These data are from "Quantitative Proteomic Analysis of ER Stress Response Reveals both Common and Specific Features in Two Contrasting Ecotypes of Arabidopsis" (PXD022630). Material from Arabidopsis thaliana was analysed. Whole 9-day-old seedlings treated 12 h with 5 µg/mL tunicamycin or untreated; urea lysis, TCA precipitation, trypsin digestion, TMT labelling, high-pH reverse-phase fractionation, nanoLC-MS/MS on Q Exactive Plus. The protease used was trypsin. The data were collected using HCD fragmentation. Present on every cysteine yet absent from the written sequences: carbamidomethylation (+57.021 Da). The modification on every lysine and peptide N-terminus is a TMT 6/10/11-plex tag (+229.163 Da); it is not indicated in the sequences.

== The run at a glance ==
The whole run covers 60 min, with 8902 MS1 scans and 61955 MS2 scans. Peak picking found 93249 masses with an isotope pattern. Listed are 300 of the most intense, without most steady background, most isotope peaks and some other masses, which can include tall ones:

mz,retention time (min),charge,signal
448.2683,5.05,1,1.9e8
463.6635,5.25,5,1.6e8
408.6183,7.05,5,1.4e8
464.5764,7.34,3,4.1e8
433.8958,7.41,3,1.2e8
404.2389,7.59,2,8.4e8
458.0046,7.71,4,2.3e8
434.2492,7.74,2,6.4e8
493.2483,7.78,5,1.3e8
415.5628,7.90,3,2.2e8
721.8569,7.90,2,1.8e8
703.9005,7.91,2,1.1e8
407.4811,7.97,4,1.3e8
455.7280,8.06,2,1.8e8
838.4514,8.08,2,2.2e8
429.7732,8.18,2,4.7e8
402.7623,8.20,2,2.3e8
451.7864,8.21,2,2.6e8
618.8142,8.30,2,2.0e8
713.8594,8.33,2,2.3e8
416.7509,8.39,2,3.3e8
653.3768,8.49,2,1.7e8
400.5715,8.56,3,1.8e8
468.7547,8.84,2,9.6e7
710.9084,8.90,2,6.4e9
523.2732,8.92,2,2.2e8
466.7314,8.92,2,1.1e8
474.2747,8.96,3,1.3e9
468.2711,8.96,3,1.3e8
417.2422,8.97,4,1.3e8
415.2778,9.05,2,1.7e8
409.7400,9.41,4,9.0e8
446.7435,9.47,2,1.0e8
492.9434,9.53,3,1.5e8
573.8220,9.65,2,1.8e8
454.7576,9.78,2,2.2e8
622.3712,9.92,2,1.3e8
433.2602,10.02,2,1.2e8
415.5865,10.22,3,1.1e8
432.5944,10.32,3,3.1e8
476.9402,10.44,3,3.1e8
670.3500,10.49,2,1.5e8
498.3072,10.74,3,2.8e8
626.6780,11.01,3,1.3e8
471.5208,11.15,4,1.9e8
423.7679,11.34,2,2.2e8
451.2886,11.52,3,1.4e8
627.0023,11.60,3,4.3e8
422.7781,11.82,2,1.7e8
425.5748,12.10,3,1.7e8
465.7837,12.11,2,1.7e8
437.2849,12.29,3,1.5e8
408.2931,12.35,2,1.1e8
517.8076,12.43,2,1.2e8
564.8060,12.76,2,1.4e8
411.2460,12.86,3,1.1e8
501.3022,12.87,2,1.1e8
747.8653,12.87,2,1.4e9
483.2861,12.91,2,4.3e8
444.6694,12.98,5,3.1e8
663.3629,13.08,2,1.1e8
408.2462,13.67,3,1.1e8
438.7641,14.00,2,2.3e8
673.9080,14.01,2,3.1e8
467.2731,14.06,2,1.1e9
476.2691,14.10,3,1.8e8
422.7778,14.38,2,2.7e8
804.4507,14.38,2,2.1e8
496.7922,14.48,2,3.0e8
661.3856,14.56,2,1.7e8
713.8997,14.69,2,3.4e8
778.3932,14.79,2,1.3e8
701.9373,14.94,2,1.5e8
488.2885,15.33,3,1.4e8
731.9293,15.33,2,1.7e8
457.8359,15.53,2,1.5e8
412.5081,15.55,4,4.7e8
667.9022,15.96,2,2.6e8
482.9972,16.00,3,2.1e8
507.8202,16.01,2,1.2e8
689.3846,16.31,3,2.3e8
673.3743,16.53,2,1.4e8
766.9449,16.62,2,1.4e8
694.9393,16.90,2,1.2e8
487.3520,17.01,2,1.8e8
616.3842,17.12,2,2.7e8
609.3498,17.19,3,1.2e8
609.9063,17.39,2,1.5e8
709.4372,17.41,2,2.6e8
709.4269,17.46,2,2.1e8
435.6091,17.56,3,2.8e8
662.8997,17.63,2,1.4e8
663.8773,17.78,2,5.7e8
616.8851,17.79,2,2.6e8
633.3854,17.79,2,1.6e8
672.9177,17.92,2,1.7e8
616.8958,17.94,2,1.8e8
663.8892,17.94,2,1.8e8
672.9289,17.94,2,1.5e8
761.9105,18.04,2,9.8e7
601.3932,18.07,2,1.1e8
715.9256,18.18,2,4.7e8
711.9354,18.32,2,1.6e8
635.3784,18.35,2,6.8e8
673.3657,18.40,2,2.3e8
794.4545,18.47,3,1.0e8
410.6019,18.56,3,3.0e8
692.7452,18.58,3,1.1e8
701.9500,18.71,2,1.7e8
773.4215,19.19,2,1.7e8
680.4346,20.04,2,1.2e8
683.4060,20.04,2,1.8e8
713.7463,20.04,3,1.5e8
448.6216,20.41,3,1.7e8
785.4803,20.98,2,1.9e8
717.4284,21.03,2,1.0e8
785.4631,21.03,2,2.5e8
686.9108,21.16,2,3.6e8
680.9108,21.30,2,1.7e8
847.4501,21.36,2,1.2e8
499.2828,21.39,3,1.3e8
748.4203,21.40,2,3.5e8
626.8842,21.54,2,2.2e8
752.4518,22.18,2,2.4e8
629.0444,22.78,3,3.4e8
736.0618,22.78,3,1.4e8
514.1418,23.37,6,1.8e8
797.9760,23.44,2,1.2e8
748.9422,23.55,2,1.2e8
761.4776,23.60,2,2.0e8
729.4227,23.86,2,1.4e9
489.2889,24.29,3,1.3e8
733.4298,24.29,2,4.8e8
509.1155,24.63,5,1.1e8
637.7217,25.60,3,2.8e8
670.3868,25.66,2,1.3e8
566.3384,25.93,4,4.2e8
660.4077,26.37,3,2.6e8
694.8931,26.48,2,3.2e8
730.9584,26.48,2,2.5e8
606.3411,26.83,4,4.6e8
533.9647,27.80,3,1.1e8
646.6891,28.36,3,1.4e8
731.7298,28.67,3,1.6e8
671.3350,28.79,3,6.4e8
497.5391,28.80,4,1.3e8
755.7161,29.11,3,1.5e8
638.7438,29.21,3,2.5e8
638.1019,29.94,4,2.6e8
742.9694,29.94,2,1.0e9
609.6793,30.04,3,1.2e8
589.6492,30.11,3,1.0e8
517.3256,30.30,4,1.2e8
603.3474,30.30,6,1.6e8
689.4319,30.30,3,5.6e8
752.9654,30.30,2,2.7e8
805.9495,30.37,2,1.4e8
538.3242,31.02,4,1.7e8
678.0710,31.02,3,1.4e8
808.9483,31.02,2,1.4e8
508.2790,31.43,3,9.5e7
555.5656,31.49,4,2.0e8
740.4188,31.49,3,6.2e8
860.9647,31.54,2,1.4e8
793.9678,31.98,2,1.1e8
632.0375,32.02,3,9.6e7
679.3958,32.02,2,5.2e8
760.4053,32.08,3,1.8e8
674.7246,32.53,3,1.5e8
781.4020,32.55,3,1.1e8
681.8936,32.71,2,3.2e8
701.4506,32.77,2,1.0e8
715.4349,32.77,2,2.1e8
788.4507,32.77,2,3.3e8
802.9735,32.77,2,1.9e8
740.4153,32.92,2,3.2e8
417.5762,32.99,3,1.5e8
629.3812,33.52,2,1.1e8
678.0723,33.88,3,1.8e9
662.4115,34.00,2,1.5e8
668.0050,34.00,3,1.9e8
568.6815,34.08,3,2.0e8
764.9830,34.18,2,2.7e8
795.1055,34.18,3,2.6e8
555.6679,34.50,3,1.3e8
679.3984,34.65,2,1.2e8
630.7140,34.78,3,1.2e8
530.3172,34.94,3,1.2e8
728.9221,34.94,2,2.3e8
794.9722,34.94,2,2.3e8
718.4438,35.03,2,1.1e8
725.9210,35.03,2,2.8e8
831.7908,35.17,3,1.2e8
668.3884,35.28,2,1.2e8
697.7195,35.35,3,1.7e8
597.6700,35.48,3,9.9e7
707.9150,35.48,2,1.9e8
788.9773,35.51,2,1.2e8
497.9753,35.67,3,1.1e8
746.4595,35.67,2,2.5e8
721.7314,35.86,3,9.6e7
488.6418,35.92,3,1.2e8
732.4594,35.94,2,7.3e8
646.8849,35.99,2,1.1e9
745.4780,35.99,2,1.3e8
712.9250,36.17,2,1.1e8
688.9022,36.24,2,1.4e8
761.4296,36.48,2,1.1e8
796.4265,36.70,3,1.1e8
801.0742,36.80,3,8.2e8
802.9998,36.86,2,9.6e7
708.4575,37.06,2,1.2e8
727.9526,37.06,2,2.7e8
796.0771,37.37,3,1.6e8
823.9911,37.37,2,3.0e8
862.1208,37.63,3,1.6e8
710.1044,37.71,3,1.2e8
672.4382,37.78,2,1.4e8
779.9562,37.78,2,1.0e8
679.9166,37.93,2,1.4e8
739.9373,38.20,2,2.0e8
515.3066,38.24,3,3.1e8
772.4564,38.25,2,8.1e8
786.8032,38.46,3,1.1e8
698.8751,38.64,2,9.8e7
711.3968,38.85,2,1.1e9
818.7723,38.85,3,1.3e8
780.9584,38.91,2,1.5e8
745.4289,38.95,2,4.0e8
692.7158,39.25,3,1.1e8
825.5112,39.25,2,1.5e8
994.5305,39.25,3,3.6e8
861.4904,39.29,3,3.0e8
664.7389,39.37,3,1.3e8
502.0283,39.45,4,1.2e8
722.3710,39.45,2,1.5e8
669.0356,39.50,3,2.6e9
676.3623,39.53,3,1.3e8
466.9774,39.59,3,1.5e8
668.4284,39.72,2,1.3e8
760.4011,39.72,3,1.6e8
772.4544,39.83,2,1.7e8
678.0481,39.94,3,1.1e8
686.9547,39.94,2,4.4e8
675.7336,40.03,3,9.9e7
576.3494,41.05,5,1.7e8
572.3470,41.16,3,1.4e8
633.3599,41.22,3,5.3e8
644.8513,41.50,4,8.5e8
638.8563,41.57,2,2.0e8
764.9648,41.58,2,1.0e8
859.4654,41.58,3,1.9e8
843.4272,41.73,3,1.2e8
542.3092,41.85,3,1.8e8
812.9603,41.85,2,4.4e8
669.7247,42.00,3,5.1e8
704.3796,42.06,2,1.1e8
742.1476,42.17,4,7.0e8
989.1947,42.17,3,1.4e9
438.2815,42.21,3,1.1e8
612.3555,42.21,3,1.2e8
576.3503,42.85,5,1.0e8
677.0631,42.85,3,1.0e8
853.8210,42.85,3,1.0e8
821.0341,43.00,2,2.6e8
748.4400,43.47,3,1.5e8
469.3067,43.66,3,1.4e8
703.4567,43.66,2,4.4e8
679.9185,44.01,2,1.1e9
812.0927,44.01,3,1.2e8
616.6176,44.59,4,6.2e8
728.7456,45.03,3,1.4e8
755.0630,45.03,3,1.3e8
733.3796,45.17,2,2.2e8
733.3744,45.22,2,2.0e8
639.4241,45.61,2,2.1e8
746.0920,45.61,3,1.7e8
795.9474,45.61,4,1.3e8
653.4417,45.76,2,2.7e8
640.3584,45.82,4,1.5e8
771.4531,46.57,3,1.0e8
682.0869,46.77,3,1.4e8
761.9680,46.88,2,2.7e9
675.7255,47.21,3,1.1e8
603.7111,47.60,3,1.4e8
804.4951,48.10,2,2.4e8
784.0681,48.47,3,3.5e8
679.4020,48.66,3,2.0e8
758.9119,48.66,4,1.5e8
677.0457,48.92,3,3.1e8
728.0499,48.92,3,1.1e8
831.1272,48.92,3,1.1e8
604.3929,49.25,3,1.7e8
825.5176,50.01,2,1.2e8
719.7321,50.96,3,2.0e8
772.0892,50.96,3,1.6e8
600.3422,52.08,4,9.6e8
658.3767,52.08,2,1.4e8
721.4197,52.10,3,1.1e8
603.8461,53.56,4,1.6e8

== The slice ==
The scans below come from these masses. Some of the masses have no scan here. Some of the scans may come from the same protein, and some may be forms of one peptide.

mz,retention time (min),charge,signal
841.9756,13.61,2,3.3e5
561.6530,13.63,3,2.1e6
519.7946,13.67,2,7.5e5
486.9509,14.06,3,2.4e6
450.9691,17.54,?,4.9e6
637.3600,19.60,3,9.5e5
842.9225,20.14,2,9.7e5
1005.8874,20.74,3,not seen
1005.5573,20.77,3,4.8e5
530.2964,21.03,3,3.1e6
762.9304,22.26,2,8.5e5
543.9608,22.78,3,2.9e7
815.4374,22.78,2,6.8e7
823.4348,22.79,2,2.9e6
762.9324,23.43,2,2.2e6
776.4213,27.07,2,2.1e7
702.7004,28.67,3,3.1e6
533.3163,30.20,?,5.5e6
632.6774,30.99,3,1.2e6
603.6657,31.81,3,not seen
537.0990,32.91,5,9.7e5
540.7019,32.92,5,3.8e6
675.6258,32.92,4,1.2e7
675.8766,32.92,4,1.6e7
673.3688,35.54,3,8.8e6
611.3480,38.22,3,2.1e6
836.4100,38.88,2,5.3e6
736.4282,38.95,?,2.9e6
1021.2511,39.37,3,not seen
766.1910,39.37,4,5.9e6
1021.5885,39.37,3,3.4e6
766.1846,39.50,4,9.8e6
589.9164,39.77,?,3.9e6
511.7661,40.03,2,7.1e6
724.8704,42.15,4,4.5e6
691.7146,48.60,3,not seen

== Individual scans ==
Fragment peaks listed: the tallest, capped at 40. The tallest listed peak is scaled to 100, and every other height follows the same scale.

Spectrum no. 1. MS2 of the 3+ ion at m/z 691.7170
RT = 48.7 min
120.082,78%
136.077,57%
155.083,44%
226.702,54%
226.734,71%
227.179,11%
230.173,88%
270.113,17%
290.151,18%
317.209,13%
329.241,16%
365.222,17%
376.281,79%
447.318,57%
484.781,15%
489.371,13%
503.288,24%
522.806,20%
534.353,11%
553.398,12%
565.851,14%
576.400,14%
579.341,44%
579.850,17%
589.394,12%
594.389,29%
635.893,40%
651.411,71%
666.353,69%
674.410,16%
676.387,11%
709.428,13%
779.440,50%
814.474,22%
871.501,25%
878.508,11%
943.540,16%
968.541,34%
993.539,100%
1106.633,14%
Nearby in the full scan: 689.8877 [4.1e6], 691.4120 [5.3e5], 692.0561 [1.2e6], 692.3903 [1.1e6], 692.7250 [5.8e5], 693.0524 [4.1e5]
Ion assignments: none
Best match: none found

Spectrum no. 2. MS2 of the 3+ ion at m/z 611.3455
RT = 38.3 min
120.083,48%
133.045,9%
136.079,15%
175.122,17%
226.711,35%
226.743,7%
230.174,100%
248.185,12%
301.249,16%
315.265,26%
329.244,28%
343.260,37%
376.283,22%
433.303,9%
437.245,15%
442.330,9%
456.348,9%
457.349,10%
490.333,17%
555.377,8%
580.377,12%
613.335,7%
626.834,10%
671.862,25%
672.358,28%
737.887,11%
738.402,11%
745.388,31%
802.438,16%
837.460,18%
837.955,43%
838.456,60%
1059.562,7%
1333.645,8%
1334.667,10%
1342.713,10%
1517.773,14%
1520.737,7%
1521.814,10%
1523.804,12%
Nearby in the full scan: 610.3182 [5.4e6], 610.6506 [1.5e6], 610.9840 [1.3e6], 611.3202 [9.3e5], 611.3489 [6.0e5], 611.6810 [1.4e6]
Ion assignments:
376.283  y1
433.303  y2
580.377  y3
802.438  y5
437.245  y6 2+
1059.562  y8
1342.713  y11
671.862  y11 2+
745.388  y12 2+
343.260  b1
490.333  b2
315.265  a1
120.083  immonium F
230.174  cleaved tag
672.358  y11 2+ 13C
Best match: IFPSVGEAAEFGK with a sodium ion in place of a proton (+21.982 Da); the site is not settled
Estimated confidence: 0.90

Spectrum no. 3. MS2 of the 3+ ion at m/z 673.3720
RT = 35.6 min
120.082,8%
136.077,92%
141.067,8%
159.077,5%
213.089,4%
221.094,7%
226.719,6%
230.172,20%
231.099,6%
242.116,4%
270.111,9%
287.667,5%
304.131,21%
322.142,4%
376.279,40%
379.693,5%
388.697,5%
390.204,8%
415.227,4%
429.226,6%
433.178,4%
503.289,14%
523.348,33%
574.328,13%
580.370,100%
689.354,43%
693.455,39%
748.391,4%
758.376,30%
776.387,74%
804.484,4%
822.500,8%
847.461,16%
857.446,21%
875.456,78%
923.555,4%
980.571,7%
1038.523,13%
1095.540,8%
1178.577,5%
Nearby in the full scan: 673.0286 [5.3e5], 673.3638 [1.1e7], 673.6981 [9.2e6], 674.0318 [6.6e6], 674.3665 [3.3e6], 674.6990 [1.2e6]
Ion assignments:
376.279  y1
523.348  y2
580.370  y3
693.455  y4
822.500  y5
923.555  y6
980.571  y7
390.204  b1
503.289  b2
574.328  b3
689.354  b4
776.387  b5
875.456  b6
1038.523  b7
1095.540  b8
804.484  y5-H2O
857.446  b6-H2O
1178.577  b9-H2O
748.391  a5
847.461  a6
141.067  internal GT-H2O
159.077  internal GT
213.089  internal TE-H2O
221.094  internal YG
231.099  internal TE
304.131  internal YGT-H2O
322.142  internal YGT
120.082  immonium F
136.077  immonium Y
230.172  cleaved tag
Best match: CLADSVYGTELGFK
Estimated confidence: 0.99

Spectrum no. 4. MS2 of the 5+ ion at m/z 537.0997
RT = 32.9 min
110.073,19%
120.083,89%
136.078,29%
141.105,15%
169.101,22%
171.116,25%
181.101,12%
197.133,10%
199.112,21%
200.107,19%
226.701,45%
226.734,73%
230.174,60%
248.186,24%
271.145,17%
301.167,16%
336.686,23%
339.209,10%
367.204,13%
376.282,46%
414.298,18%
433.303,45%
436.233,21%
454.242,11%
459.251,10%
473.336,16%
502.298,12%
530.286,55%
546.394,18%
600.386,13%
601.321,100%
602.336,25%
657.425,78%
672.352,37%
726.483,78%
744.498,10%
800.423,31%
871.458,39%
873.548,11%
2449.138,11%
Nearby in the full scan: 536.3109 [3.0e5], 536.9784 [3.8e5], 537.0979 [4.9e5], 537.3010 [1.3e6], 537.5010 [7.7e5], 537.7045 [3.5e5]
Ion assignments:
376.282  y1
433.303  y2
546.394  y3
726.483  y5
873.548  y6
459.251  b3
530.286  b4
601.321  b5
672.352  b6
800.423  b7
871.458  b8
502.298  a4
141.105  internal AP-CO
169.101  internal AP
171.116  internal IG
181.101  internal PT[-18.0106]
197.133  internal T[-18.0106]L
199.112  internal PT
200.107  internal AQ
271.145  internal AAQ
339.209  internal PAIG
367.204  internal APTP
454.242  internal PAIGD
120.083  immonium F
230.174  cleaved tag
Best match: DGGAAAQAPTPAIGDSAQFPT[-18.0106]LGK
Estimated confidence: 0.35
Other candidates: something unlisted (prob. 0.65)

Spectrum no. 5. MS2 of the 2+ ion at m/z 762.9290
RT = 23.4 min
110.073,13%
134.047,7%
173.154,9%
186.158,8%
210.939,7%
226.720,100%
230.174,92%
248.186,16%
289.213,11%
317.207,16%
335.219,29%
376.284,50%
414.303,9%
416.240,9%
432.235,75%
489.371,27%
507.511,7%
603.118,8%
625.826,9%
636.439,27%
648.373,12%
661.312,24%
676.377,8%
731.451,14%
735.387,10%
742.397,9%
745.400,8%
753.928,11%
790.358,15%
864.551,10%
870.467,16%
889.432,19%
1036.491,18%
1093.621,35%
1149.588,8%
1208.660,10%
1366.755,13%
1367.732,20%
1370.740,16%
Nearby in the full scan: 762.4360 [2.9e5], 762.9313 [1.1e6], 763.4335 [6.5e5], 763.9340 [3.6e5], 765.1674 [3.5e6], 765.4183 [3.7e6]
Ion assignments:
376.284  y1
489.371  y2
636.439  y3
864.551  y5
1093.621  y7
1208.660  y8
317.207  b1
432.235  b2
661.312  b4
790.358  b5
889.432  b6
1036.491  b7
1149.588  b8
289.213  a1
753.928  parent-H2O 2+
230.174  cleaved tag
Best match: SN[+0.9840]NDEVFIK
Estimated confidence: 0.95

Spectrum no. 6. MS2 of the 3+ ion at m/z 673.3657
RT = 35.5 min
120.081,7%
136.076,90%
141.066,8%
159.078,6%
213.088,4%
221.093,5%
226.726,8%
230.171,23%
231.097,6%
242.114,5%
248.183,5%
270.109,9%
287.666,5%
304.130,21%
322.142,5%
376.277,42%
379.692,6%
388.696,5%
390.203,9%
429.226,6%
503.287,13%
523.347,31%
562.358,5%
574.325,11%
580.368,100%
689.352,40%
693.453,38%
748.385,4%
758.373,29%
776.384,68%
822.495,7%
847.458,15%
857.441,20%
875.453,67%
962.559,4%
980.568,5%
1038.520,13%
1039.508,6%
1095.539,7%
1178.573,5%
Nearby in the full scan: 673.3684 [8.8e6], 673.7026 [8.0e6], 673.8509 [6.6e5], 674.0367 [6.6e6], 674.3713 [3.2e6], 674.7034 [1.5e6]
The same precursor as scan 3 and at about the same time. Recurring here: scan 3's b7, b8, y1, y2, y3, y4, y5 and y7.
Ion assignments:
376.277  y1
523.347  y2
580.368  y3
693.453  y4
822.495  y5
980.568  y7
390.203  b1
503.287  b2
574.325  b3
689.352  b4
776.384  b5
875.453  b6
1038.520  b7
1095.539  b8
562.358  y3-H2O
962.559  y7-H2O
857.441  b6-H2O
1178.573  b9-H2O
748.385  a5
847.458  a6
141.066  internal GT-H2O
159.078  internal GT
213.088  internal TE-H2O
221.093  internal YG
231.097  internal TE
304.130  internal YGT-H2O
322.142  internal YGT
120.081  immonium F
136.076  immonium Y
230.171  cleaved tag
1039.508  b7 13C
Best match: CLADSVYGTELGFK
Estimated confidence: 0.99

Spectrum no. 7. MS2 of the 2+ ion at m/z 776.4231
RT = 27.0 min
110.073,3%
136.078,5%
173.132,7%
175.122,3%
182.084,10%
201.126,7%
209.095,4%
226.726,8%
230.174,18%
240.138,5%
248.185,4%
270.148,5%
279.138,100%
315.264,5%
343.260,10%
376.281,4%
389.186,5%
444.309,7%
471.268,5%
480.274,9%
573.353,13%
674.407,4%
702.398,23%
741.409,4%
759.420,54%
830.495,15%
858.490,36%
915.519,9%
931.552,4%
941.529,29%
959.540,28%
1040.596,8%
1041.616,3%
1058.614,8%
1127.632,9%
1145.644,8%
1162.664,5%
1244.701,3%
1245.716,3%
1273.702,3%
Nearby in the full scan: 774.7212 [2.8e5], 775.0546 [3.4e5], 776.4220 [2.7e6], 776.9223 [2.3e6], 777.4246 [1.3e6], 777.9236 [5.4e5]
Ion assignments:
182.084  y1
279.138  y2
343.260  b1
444.309  b2
573.353  b3
702.398  b4
759.420  b5
858.490  b6
959.540  b7
1058.614  b8
1145.644  b9
1273.702  b10
389.186  y3-H2O
741.409  b5-H2O
941.529  b7-H2O
1040.596  b8-H2O
1127.632  b9-H2O
315.264  a1
674.407  a4
830.495  a6
931.552  a7
1245.716  a10
173.132  internal VT-CO
201.126  internal VT
136.078  immonium Y
230.174  cleaved tag
1041.616  b8-H2O 13C
Best match: ITEEGVTVSQPY
Estimated confidence: 0.99

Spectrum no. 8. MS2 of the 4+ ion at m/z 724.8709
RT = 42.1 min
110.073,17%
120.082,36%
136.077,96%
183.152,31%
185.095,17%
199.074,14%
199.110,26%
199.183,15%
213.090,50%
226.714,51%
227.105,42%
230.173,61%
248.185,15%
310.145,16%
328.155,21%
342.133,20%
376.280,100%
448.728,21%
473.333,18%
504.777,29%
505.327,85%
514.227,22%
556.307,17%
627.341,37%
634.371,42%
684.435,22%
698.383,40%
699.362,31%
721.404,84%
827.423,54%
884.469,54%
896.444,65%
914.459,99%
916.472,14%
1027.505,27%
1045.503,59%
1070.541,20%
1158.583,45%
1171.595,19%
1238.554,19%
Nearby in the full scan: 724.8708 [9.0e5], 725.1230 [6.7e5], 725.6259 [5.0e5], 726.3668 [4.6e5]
Ion assignments:
376.280  y1
505.327  y2
634.371  y3
721.404  y4
884.469  y5
1070.541  y7
1171.595  y8
556.307  b2
627.341  b3
698.383  b4
827.423  b5
914.459  b6
1045.503  b7
1158.583  b8
896.444  b6-H2O
1027.505  b7-H2O
185.095  internal DP-CO
199.110  internal PE-CO
213.090  internal DP
227.105  internal PE
310.145  internal PET-H2O
328.155  internal PET
342.133  internal DPE
514.227  internal PETGE
136.077  immonium Y
230.173  cleaved tag
Best match: YYAAESMLILDPETGEYSEEK
Estimated confidence: 0.99

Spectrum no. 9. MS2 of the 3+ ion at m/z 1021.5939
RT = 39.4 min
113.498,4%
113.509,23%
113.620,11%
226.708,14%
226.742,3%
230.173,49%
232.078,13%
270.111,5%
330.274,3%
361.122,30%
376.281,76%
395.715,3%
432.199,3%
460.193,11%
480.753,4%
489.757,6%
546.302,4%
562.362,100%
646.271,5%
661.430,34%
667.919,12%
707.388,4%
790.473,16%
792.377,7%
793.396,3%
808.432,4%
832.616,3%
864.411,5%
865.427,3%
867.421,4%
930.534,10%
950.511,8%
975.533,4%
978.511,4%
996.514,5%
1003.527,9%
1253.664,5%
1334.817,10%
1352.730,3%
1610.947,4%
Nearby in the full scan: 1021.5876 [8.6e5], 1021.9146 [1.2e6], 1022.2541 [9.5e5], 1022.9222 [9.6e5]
Ion assignments:
376.281  y1
832.616  y3
1334.817  y7
667.919  y7 2+
1610.947  y9
707.388  b5
808.432  b6
996.514  b8
1253.664  b11
1352.730  b12
978.511  b8-H2O
230.173  cleaved tag
Best match: SSTTTTSTLSGVVFEPFEEVKK via the M+1 peak
Estimated confidence: 0.90

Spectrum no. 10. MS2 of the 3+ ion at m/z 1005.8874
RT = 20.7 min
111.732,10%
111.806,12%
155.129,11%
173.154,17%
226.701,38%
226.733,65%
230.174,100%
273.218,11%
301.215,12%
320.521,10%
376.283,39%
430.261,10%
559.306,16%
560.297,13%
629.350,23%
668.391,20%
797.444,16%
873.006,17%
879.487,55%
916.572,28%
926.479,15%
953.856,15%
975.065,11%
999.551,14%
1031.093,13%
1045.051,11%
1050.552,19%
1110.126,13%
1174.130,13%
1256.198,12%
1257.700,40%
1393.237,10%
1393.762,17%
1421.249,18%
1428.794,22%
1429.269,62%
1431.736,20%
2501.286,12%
Ion assignments:
376.283  y1
668.391  y3
797.444  y4
926.479  y5
879.487  y10 2+
301.215  b1
430.261  b2
559.306  b3
916.572  b4
1257.700  b7
629.350  b7 2+
1174.130  b14 2+
273.218  a1
999.551  parent-H2O 3+
230.174  cleaved tag
Best match: AEEKPEDKEMTLEEYEK via the M+1 peak
Estimated confidence: 0.99

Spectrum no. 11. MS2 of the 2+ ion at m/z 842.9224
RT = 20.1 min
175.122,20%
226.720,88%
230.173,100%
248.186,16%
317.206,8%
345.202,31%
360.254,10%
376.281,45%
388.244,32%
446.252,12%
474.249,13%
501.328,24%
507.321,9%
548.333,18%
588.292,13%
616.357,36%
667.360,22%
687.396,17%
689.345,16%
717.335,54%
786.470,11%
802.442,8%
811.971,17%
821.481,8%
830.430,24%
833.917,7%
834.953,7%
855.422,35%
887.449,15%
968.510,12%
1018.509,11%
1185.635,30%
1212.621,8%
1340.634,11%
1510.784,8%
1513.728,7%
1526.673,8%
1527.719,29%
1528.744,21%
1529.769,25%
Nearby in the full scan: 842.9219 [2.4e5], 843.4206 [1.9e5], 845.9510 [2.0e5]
Ion assignments:
376.281  y1
507.321  y2
667.360  y3
855.422  y5
968.510  y6
1340.634  y9
345.202  b1
474.249  b2
588.292  b3
717.335  b4
830.430  b5
887.449  b6
1018.509  b7
317.206  a1
446.252  a2
689.345  a4
833.917  parent-H2O 2+
230.173  cleaved tag
Best match: DENEIGMCMK
Estimated confidence: 0.99

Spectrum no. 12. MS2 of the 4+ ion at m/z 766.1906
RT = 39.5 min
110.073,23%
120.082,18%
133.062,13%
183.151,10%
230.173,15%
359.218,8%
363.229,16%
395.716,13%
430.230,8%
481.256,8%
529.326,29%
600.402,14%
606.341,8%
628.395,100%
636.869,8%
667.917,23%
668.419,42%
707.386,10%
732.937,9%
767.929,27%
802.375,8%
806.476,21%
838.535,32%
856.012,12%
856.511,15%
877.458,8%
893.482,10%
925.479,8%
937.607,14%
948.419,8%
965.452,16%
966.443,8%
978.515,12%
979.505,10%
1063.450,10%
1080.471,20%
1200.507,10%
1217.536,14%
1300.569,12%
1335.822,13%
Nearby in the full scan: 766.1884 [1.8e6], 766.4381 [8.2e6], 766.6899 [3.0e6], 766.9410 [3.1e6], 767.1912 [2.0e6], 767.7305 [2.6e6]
Ion assignments:
667.917  y7 2+
606.341  b4
707.386  b5
877.458  b7-H2O
978.515  b8-H2O
120.082  immonium F
230.173  cleaved tag
979.505  b8-H2O 13C
Best match: SSTTTTSTLSGVVFEPFEEVKK
Estimated confidence: 0.60
Other candidates: something unlisted (prob. 0.40)

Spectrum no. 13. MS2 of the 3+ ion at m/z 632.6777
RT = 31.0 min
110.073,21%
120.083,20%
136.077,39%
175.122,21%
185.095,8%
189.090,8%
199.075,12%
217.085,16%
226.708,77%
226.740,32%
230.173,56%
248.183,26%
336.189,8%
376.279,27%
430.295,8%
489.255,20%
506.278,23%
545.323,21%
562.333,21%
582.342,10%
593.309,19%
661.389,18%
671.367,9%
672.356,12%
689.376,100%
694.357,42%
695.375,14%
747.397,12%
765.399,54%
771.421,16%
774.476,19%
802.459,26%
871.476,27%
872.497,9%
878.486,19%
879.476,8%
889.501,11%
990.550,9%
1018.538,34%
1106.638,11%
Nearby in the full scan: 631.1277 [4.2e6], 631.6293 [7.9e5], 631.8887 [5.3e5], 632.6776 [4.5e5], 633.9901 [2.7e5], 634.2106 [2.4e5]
Ion assignments:
175.122  y1
506.278  y4
593.309  y5
694.357  y6
765.399  y7
878.486  y8
430.295  b2
545.323  b3
689.376  b5
802.459  b6
889.501  b7
1018.538  b8
489.255  y4-NH3
747.397  y7-H2O
671.367  b5-H2O
871.476  b7-H2O
661.389  a5
774.476  a6
990.550  a8
185.095  internal SP
189.090  internal TS
199.075  internal SE-H2O
217.085  internal SE
120.083  immonium F
230.173  cleaved tag
879.476  y8 13C
Best match: SLDSGISEIATSPSFR
Estimated confidence: 0.99

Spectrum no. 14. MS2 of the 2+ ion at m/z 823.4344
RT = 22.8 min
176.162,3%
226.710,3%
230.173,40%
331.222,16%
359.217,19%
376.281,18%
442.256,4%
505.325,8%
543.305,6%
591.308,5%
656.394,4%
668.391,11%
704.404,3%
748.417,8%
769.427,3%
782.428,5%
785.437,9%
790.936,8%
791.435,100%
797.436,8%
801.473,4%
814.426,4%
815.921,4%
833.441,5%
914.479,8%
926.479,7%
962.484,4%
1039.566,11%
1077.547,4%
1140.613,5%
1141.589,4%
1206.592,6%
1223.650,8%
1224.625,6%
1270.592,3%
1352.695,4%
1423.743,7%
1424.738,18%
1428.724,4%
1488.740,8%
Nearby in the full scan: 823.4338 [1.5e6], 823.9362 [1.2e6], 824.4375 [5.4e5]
Ion assignments:
376.281  y1
505.325  y2
668.391  y3
797.436  y4
926.479  y5
1039.566  y6
1140.613  y7
359.217  b1
1270.592  b8
1223.650  y8-CH4SO
442.256  b2-CH4SO
543.305  b3-CH4SO
656.394  b4-CH4SO
785.437  b5-CH4SO
914.479  b6-CH4SO
1077.547  b7-CH4SO
1206.592  b8-CH4SO
331.222  a1
791.435  parent-CH4SO 2+
814.426  parent-H2O 2+
230.173  cleaved tag
Best match: EM[+15.9949]TLEEYEK
Estimated confidence: 0.99

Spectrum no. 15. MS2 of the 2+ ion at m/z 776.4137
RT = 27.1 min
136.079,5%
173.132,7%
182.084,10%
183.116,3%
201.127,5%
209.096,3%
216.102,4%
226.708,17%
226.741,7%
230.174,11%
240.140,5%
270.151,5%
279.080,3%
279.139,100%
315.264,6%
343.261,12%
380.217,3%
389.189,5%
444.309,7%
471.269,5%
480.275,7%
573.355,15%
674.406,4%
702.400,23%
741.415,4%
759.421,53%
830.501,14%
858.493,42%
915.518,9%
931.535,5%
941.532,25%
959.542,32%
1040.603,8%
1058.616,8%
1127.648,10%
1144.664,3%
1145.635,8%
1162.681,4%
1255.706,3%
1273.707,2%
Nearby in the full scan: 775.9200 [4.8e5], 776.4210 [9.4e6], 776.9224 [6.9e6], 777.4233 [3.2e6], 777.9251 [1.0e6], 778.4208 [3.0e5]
Same precursor as scan 7 and at about the same time. Recurring here: that scan's b4, b5, b6, b7, b8, b10, y1 and y2.
Ion assignments:
182.084  y1
279.139  y2
343.261  b1
444.309  b2
573.355  b3
702.400  b4
759.421  b5
858.493  b6
959.542  b7
1058.616  b8
1273.707  b10
389.189  y3-H2O
741.415  b5-H2O
941.532  b7-H2O
1040.603  b8-H2O
1255.706  b10-H2O
315.264  a1
674.406  a4
830.501  a6
931.535  a7
173.132  internal VT-CO
183.116  internal VT-H2O
201.127  internal VT
216.102  internal SQ
136.079  immonium Y
230.174  cleaved tag
Best match: ITEEGVTVSQPY
Estimated confidence: 0.99

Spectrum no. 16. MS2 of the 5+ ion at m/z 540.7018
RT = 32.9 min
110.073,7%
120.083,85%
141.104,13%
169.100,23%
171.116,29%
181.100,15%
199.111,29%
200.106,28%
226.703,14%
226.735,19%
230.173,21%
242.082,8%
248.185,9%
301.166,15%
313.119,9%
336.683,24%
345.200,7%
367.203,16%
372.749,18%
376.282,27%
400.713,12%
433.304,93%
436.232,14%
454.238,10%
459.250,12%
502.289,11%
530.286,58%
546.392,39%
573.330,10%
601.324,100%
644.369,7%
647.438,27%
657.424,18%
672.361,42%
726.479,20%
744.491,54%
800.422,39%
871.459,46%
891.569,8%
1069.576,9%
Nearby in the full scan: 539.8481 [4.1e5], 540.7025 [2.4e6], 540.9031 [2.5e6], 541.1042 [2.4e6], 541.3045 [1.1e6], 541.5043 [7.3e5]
Ion assignments:
376.282  y1
433.304  y2
546.392  y3
647.438  y4
744.491  y5
372.749  y5 2+
891.569  y6
345.200  b1
459.250  b3
530.286  b4
601.324  b5
672.361  b6
800.422  b7
871.459  b8
1069.576  b10
726.479  y5-H2O
502.289  a4
573.330  a5
644.369  a6
141.104  internal AP-CO
169.100  internal AP
171.116  internal IG
181.100  internal PT-H2O
199.111  internal PT
200.106  internal AQ
367.203  internal APTP
454.238  internal PAIGD
120.083  immonium F
230.173  cleaved tag
Best match: DGGAAAQAPTPAIGDSAQFPTLGK
Estimated confidence: 0.99

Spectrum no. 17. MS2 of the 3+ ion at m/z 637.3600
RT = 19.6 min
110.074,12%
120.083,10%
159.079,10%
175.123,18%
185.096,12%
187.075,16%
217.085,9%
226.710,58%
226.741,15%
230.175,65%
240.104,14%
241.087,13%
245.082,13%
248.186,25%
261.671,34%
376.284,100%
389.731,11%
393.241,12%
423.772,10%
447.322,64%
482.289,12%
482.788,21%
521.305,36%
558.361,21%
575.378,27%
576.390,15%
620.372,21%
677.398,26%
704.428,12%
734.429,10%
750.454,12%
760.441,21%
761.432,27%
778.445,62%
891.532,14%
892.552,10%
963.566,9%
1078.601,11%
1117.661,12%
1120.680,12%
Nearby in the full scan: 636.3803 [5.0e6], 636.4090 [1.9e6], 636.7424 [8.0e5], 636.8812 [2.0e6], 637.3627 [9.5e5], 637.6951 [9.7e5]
Ion assignments:
376.284  y1
447.322  y2
575.378  y3
704.428  y4
393.241  b1
521.305  b2
620.372  b3
677.398  b4
778.445  b5
891.532  b6
558.361  y3-NH3
760.441  b5-H2O
750.454  a5
159.079  internal GT
187.075  internal AD
217.085  internal DE-CO
245.082  internal DE
230.175  cleaved tag
576.390  y3 13C
Best match: YQVGTIADEEQAK
Estimated confidence: 0.99

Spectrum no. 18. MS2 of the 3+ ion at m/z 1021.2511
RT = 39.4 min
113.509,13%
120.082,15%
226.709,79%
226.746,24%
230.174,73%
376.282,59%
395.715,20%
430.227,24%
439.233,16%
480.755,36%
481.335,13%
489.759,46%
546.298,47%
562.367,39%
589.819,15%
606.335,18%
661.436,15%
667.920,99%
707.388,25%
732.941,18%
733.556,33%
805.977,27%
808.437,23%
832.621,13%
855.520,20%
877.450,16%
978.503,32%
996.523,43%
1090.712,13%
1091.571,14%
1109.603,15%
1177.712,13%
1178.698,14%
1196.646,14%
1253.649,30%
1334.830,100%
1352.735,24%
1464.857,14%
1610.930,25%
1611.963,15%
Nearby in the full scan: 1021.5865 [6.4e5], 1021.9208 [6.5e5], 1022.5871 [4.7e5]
Ion assignments:
376.282  y1
733.556  y2
832.621  y3
481.335  y4 2+
1090.712  y5
1334.830  y7
667.920  y7 2+
1610.930  y9
805.977  y9 2+
855.520  y10 2+
606.335  b4
707.388  b5
808.437  b6
996.523  b8
1109.603  b9
1196.646  b10
1253.649  b11
1352.735  b12
877.450  b7-H2O
978.503  b8-H2O
120.082  immonium F
230.174  cleaved tag
Best match: SSTTTTSTLSGVVFEPFEEVKK
Estimated confidence: 0.99

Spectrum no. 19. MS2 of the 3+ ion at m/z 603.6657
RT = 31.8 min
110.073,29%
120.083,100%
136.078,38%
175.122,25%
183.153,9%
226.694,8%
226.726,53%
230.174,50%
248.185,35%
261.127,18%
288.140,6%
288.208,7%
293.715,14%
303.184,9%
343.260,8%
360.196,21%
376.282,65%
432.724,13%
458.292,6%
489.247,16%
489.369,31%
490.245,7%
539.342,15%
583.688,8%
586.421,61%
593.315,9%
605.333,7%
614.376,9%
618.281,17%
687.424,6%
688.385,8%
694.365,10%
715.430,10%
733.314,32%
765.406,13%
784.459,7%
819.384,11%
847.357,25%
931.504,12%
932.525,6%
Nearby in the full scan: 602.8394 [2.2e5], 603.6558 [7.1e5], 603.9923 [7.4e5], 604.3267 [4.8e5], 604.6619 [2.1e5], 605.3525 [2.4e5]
Relative to scan 13, the neutral mass is about 87.04 Da lighter. The peaks in common include that scan's y1, y5, y6 and y7. Shifted by that mass: scan 13's b2 to 343.260 (b1 here), b3 to 458.292 (b2 here), b6 to 715.430 (b5 here), b8 to 931.504 (b7 here).
Ion assignments:
175.122  y1
593.315  y5
694.365  y6
765.406  y7
343.260  b1
458.292  b2
715.430  b5
931.504  b7
784.459  b6-H2O
120.083  immonium F
230.174  cleaved tag
Best match: LDSGISEIATSPSFR
Estimated confidence: 0.95

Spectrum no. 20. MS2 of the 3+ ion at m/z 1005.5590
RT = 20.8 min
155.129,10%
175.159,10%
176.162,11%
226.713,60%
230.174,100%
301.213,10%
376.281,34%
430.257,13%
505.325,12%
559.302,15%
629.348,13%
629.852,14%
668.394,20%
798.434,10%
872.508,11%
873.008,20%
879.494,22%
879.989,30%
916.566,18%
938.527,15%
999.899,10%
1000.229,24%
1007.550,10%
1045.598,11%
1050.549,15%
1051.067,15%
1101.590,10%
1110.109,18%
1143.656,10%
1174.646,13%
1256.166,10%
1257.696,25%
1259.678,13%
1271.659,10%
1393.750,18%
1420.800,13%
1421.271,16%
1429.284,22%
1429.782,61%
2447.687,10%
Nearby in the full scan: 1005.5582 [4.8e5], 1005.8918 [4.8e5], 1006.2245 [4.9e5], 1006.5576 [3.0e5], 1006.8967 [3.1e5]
Compared with scan 14, the neutral mass is about 1368.80 Da heavier. Recurring here: that scan's y1, y2 and y3.
Ion assignments:
376.281  y1
505.325  y2
668.394  y3
1271.659  y8
879.494  y10 2+
301.213  b1
430.257  b2
559.302  b3
916.566  b4
1257.696  b7
629.348  b7 2+
872.508  b9 2+
230.174  cleaved tag
629.852  b7 2+ 13C
873.008  b9 2+ 13C
879.989  y10 2+ 13C
Best match: AEEKPEDKEMTLEEYEK
Estimated confidence: 0.99

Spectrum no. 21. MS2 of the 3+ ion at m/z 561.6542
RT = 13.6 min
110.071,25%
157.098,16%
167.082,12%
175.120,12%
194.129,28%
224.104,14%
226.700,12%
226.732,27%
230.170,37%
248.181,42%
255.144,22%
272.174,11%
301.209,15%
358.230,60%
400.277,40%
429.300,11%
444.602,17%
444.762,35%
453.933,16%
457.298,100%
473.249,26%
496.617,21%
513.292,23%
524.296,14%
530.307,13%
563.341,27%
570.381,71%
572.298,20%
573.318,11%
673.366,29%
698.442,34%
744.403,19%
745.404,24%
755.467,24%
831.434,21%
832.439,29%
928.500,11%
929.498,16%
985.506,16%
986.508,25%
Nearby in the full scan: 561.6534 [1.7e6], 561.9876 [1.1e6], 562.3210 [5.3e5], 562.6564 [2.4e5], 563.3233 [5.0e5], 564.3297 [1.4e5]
Ion assignments:
175.120  y1
272.174  y2
473.249  y4
673.366  y6
744.403  y7
831.434  y8
928.500  y9
985.506  y10
358.230  b1
457.298  b2
570.381  b3
698.442  b4
755.467  b5
255.144  y2-NH3
429.300  a2
230.170  cleaved tag
Best match: QVLQGPSATVNSPR
Estimated confidence: 0.99

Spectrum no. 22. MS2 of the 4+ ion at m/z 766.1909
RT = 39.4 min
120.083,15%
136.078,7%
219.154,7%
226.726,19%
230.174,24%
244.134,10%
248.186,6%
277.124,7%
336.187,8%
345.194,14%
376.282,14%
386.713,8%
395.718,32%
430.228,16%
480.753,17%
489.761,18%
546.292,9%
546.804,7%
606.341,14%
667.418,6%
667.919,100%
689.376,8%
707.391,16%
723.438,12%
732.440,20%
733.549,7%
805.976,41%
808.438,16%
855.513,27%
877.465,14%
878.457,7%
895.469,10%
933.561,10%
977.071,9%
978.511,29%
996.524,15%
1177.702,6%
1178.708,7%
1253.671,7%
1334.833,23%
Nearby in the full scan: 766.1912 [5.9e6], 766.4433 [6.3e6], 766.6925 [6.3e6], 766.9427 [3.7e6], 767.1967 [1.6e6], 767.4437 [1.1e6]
The same neutral mass as scan 18, in a different charge state and at about the same time. Recurring here: scan 18's b8, b11, y1, y2, y7, y7 2+, y9 2+ and y10 2+.
Ion assignments:
376.282  y1
733.549  y2
1334.833  y7
667.919  y7 2+
732.440  y8 2+
805.976  y9 2+
855.513  y10 2+
933.561  y12 2+
977.071  y13 2+
606.341  b4
707.391  b5
808.438  b6
895.469  b7
996.524  b8
1253.671  b11
723.438  y8-H2O 2+
689.376  b5-H2O
877.465  b7-H2O
978.511  b8-H2O
244.134  internal SGV
277.124  internal FE
120.083  immonium F
230.174  cleaved tag
878.457  b7-H2O 13C
Best match: SSTTTTSTLSGVVFEPFEEVKK
Estimated confidence: 0.99

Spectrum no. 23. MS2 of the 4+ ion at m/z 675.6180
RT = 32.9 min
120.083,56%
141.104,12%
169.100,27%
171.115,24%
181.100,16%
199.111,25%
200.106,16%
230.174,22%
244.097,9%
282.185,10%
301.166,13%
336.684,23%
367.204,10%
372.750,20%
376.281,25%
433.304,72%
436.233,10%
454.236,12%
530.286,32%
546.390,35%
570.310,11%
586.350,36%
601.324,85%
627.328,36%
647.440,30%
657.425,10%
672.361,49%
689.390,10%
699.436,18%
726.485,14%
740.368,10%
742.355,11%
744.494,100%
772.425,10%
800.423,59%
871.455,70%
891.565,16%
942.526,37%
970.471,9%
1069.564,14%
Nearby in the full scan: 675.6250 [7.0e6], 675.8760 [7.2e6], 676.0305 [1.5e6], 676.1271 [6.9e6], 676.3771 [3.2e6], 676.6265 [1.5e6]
Same neutral mass as scan 16, at another charge and at about the same time. Shared peaks include that scan's b10, y1, y2, y3, y4, y5, y5 2+ and y6.
Ion assignments:
376.281  y1
433.304  y2
546.390  y3
647.440  y4
744.494  y5
372.750  y5 2+
891.565  y6
530.286  b4
601.324  b5
672.361  b6
800.423  b7
871.455  b8
1069.564  b10
726.485  y5-H2O
772.425  a7
141.104  internal AP-CO
169.100  internal AP
171.115  internal IG
181.100  internal PT-H2O
199.111  internal PT
200.106  internal AQ
282.185  internal PAI
367.204  internal APTP
454.236  internal PAIGD
120.083  immonium F
230.174  cleaved tag
Best match: DGGAAAQAPTPAIGDSAQFPTLGK
Estimated confidence: 0.90

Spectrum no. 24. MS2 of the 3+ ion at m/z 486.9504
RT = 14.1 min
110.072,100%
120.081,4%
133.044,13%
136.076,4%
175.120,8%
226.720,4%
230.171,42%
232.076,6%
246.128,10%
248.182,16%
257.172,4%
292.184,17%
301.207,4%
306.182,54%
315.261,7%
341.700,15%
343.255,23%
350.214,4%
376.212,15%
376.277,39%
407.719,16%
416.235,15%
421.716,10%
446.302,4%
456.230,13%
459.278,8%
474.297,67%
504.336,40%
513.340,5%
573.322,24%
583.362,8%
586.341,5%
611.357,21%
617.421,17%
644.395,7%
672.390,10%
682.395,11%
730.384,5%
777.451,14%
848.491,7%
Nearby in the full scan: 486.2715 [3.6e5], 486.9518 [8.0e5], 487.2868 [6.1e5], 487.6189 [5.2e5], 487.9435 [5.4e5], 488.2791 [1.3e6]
Ion assignments:
376.277  y1
504.336  y2
617.421  y3
777.451  y4
848.491  y5
343.255  b1
474.297  b2
611.357  b3
306.182  b3 2+
682.395  b4
341.700  b4 2+
421.716  b5 2+
416.235  y5-NH3 2+
315.261  a1
446.302  a2
583.362  a3
232.076  internal AC
110.072  immonium H
133.044  immonium C(cam)
230.171  cleaved tag
Best match: IMHACIQK
Estimated confidence: 0.90

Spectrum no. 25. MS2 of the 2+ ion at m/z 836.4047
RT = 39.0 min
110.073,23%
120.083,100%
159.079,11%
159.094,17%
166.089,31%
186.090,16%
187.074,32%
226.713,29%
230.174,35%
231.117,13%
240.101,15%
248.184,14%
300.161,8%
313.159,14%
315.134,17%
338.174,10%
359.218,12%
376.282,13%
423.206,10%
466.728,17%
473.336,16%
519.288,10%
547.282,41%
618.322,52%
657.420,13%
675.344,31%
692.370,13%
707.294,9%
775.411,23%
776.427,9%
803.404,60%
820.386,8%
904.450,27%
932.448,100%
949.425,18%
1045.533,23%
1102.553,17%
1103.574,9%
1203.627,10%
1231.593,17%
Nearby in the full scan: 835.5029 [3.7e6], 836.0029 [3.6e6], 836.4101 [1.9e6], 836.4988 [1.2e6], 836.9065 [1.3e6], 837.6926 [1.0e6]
Ion assignments:
166.089  y1
313.159  y2
359.218  b1
547.282  b3
618.322  b4
675.344  b5
803.404  b6
932.448  b7
1045.533  b8
1102.553  b9
1231.593  b10
423.206  y3-H2O
519.288  a3
775.411  a6
904.450  a7
159.079  internal GE-CO
186.090  internal GQ
187.074  internal GE
300.161  internal ELG
315.134  internal GQE
120.083  immonium F
230.174  cleaved tag
776.427  a6 13C
1103.574  b9 13C
Best match: EGMAGQELGEQFF
Estimated confidence: 0.99

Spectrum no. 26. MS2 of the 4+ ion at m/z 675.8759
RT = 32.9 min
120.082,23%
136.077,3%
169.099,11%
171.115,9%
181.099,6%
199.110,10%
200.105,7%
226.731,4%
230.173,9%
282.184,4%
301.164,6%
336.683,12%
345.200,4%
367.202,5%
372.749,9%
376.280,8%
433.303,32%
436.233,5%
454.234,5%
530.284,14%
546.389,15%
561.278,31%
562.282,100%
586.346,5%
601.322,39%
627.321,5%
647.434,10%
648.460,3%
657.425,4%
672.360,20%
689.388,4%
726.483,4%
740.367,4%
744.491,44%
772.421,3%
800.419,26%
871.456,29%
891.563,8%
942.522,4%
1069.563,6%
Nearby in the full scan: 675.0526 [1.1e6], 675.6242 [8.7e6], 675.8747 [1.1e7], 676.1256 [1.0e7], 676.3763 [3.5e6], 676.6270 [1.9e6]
Ion assignments:
376.280  y1
433.303  y2
546.389  y3
647.434  y4
744.491  y5
372.749  y5 2+
891.563  y6
345.200  b1
530.284  b4
601.322  b5
672.360  b6
800.419  b7
871.456  b8
1069.563  b10
726.483  y5-H2O
772.421  a7
169.099  internal AP
171.115  internal IG
181.099  internal PT-H2O
199.110  internal PT
200.105  internal AQ
282.184  internal PAI
367.202  internal APTP
454.234  internal PAIGD
120.082  immonium F
230.173  cleaved tag
Best match: DGGAAAQAPTPAIGDSAQFPTLGK via the M+1 peak
Estimated confidence: 0.95

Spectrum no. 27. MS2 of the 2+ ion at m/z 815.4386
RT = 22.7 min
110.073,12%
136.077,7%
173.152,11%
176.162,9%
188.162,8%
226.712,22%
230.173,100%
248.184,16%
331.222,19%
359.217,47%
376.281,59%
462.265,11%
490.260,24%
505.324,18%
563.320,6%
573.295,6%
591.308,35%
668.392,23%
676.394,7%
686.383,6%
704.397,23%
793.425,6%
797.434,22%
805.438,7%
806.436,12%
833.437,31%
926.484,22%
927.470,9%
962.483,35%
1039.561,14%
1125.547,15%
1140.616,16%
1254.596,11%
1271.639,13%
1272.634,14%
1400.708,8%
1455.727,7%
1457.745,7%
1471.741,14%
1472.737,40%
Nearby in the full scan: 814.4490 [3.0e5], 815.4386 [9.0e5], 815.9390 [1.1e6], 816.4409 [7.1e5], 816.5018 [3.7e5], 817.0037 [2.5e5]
Compared with scan 14, this peptide measures about 15.99 Da lighter. The peaks in common include that scan's b1, y1, y2, y3, y4, y5, y6 and y7. Shifted by that mass: that scan's b8 to 1254.596.
Ion assignments:
376.281  y1
505.324  y2
668.392  y3
797.434  y4
926.484  y5
1039.561  y6
1140.616  y7
359.217  b1
490.260  b2
591.308  b3
704.397  b4
833.437  b5
962.483  b6
1125.547  b7
1254.596  b8
573.295  b3-H2O
686.383  b4-H2O
331.222  a1
462.265  a2
563.320  a3
676.394  a4
805.438  a5
806.436  parent-H2O 2+
136.077  immonium Y
230.173  cleaved tag
Best match: EMTLEEYEK
Estimated confidence: 0.99

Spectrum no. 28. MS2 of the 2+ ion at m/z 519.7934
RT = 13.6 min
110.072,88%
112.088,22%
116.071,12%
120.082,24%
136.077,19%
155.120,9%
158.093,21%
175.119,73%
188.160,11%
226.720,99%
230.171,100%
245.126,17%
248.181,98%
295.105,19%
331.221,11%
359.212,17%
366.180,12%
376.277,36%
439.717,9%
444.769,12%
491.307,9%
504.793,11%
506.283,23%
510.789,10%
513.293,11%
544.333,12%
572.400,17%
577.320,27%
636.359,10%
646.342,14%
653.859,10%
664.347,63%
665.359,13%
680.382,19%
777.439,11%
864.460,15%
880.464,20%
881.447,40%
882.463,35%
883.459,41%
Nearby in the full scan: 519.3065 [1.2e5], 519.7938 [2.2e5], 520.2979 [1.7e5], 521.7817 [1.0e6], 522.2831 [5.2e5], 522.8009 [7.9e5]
Ion assignments:
175.119  y1
680.382  y6
359.212  b1
506.283  b2
577.320  b3
664.347  b4
777.439  b5
864.460  b6
158.093  y1-NH3
245.126  y2-NH3
646.342  b4-H2O
331.221  a1
636.359  a4
510.789  parent-H2O 2+
112.088  immonium R-NH3
120.082  immonium F
230.171  cleaved tag
665.359  b4 13C
Best match: EFASLSR
Estimated confidence: 0.90

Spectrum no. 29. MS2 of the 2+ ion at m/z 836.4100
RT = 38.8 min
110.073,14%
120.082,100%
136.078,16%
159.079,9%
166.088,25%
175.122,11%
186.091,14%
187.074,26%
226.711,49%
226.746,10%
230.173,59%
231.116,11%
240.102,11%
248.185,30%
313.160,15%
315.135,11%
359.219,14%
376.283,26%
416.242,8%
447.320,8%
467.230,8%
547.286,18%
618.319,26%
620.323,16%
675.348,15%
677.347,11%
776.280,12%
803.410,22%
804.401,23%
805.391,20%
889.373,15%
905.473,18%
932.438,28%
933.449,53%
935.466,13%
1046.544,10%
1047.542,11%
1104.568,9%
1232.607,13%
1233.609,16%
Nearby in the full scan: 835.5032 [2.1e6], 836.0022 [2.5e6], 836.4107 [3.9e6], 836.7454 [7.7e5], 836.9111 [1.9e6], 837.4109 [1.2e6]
The same precursor as scan 25 and at about the same time. Recurring here: that scan's b1, b3, b4, b5, b6, b7, y1 and y2.
Ion assignments:
166.088  y1
313.160  y2
359.219  b1
416.242  b2
547.286  b3
618.319  b4
675.348  b5
803.410  b6
932.438  b7
315.135  internal GQE
120.082  immonium F
230.173  cleaved tag
804.401  b6 13C
805.391  b6 13C2
Best match: EGMAGQELGEQFF
Estimated confidence: 0.99

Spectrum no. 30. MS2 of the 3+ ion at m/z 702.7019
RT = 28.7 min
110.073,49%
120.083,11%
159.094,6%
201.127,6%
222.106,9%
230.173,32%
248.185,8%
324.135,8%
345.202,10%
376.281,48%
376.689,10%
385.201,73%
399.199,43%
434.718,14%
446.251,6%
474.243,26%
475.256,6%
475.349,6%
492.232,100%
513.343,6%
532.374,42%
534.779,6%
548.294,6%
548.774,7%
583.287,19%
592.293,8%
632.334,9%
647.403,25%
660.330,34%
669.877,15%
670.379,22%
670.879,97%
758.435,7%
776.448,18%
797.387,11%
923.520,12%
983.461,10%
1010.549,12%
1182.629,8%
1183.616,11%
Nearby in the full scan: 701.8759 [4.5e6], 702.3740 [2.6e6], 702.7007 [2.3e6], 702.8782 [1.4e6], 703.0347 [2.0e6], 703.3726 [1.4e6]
Ion assignments:
376.281  y1
475.349  y2
532.374  y3
647.403  y4
776.448  y5
923.520  y6
1010.549  y7
345.202  b1
474.243  b2
660.330  b3
797.387  b4
399.199  b4 2+
434.718  b5 2+
983.461  b6
492.232  b6 2+
548.774  b7 2+
592.293  b8 2+
758.435  y5-H2O
583.287  b8-H2O 2+
446.251  a2
632.334  a3
201.127  internal LS
324.135  internal HAD
110.073  immonium H
120.083  immonium F
159.094  immonium W
230.173  cleaved tag
Best match: DEWHADLSFEDGVK
Estimated confidence: 0.99

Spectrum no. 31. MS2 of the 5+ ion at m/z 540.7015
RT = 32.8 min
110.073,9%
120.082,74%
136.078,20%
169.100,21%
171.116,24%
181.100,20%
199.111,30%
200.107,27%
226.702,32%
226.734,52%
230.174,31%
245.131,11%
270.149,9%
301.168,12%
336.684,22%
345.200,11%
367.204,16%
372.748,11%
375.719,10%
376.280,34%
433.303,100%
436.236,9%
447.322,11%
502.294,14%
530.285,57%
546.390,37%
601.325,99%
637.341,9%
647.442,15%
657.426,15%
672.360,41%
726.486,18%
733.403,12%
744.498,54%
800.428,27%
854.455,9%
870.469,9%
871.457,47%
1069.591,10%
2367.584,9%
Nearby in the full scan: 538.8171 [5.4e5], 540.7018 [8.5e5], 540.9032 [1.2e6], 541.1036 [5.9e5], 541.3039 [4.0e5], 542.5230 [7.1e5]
The same precursor as scan 16 and at about the same time. The peaks in common include scan 16's b7, b8, y1, y2, y3, y4, y5 and y5 2+.
Ion assignments:
376.280  y1
433.303  y2
546.390  y3
647.442  y4
744.498  y5
372.748  y5 2+
345.200  b1
530.285  b4
601.325  b5
672.360  b6
800.428  b7
871.457  b8
726.486  y5-H2O
502.294  a4
169.100  internal AP
171.116  internal IG
181.100  internal PT-H2O
199.111  internal PT
200.107  internal AQ
245.131  internal FP
270.149  internal APT
367.204  internal APTP
120.082  immonium F
230.174  cleaved tag
Best match: DGGAAAQAPTPAIGDSAQFPTLGK
Estimated confidence: 0.90

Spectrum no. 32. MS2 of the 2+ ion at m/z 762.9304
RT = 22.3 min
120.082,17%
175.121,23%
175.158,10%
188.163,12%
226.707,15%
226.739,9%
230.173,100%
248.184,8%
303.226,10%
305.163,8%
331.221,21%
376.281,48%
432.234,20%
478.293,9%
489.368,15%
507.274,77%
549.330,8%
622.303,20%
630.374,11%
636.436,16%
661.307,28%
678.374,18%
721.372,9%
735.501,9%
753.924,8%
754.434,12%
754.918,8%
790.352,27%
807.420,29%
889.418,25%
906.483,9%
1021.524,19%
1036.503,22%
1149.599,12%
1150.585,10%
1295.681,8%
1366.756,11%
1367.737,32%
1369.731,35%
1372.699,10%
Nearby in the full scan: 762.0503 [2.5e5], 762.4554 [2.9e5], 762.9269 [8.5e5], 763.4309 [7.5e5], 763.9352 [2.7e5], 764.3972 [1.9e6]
The same precursor as scan 5. The peaks in common include that scan's b2, b4, b5, b6, b7, y1, y2 and y3.
Ion assignments:
376.281  y1
489.368  y2
636.436  y3
735.501  y4
432.234  b2
661.307  b4
790.352  b5
889.418  b6
1036.503  b7
753.924  parent-H2O 2+
120.082  immonium F
230.173  cleaved tag
754.434  parent-H2O 2+ 13C
Best match: SN[+0.9840]NDEVFIK
Estimated confidence: 0.95

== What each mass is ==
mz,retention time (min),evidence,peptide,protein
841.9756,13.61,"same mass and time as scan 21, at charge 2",QVLQGPSATVNSPR,EIF4G
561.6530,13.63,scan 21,QVLQGPSATVNSPR,EIF4G
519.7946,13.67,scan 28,EFASLSR,EIF4G
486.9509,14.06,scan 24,IMHACIQK,EIF4G
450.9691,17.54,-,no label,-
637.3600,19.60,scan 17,YQVGTIADEEQAK,EIF4G
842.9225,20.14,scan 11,DENEIGMCMK,EIF4G
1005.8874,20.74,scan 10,AEEKPEDKEMTLEEYEK via the M+1 peak,RGGB
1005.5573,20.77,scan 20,AEEKPEDKEMTLEEYEK,RGGB
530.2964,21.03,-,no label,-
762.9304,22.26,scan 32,SN[+0.9840]NDEVFIK,RGGB
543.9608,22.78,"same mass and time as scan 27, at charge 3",EMTLEEYEK,RGGB (or a close relative)
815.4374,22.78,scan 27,EMTLEEYEK,RGGB (or a close relative)
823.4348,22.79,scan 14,EM[+15.9949]TLEEYEK,RGGB (or a close relative)
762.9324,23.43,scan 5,SN[+0.9840]NDEVFIK,RGGB
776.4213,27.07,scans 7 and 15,ITEEGVTVSQPY,PBG1
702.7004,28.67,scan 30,DEWHADLSFEDGVK,PBG1
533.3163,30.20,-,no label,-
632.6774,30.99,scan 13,SLDSGISEIATSPSFR,DVR
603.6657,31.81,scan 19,LDSGISEIATSPSFR,DVR
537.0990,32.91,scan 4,DGGAAAQAPTPAIGDSAQFPT[-18.0106]LGK (only a guess),"RGGB, if the peptide is right"
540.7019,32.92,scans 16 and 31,DGGAAAQAPTPAIGDSAQFPTLGK,RGGB
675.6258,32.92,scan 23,DGGAAAQAPTPAIGDSAQFPTLGK,RGGB
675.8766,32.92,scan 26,DGGAAAQAPTPAIGDSAQFPTLGK via the M+1 peak,RGGB
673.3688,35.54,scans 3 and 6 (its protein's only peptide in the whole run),CLADSVYGTELGFK,PAP3 (rests on one peptide)
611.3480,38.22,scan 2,IFPSVGEAAEFGK with a sodium ion in place of a proton (+21.982 Da); the site is not settled,DVR
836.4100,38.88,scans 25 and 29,EGMAGQELGEQFF,DVR
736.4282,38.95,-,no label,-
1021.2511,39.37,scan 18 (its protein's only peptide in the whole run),SSTTTTSTLSGVVFEPFEEVKK,FER3 (rests on one peptide)
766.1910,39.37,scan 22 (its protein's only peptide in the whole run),SSTTTTSTLSGVVFEPFEEVKK,FER3 (rests on one peptide)
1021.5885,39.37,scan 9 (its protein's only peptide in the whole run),SSTTTTSTLSGVVFEPFEEVKK via the M+1 peak,FER3 (rests on one peptide)
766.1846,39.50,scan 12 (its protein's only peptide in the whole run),SSTTTTSTLSGVVFEPFEEVKK (uncertain),"FER3, if the peptide is right (rests on one peptide)"
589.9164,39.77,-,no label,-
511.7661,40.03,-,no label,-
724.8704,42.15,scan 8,YYAAESMLILDPETGEYSEEK,DVR
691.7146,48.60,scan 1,no label,-

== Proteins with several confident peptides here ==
- Scans 2, 8, 13, 19, 25 and 29: 5 peptides of Divinyl chlorophyllide a 8-vinyl-reductase, chloroplastic (DVR, Q1H537). These scans cover residues 62-77, 350-362, 366-386 and 405-417 of its 417 residues.
- Scans 5, 10, 14, 16, 20, 23, 26, 27, 31 and 32: 4 peptides of RGG repeats nuclear RNA binding protein B (RGGB, O23593). These scans cover residues 207-223, 258-266 and 337-360 of its 360 residues. 1 of the peptides could also come from a close relative. Scan 4 may belong here too.
- Scans 7, 15 and 30: 2 peptides of Proteasome subunit beta type-4 (PBG1, Q7DLR9). These scans cover residues 175-188 and 213-224 of its 246 residues.
- Scans 11, 17, 21, 24 and 28: 5 peptides of Eukaryotic translation initiation factor 4G (EIF4G, Q76E23). These scans cover residues 1083-1095, 1242-1249, 1499-1505, 1518-1531 and 1556-1565 of its 1727 residues.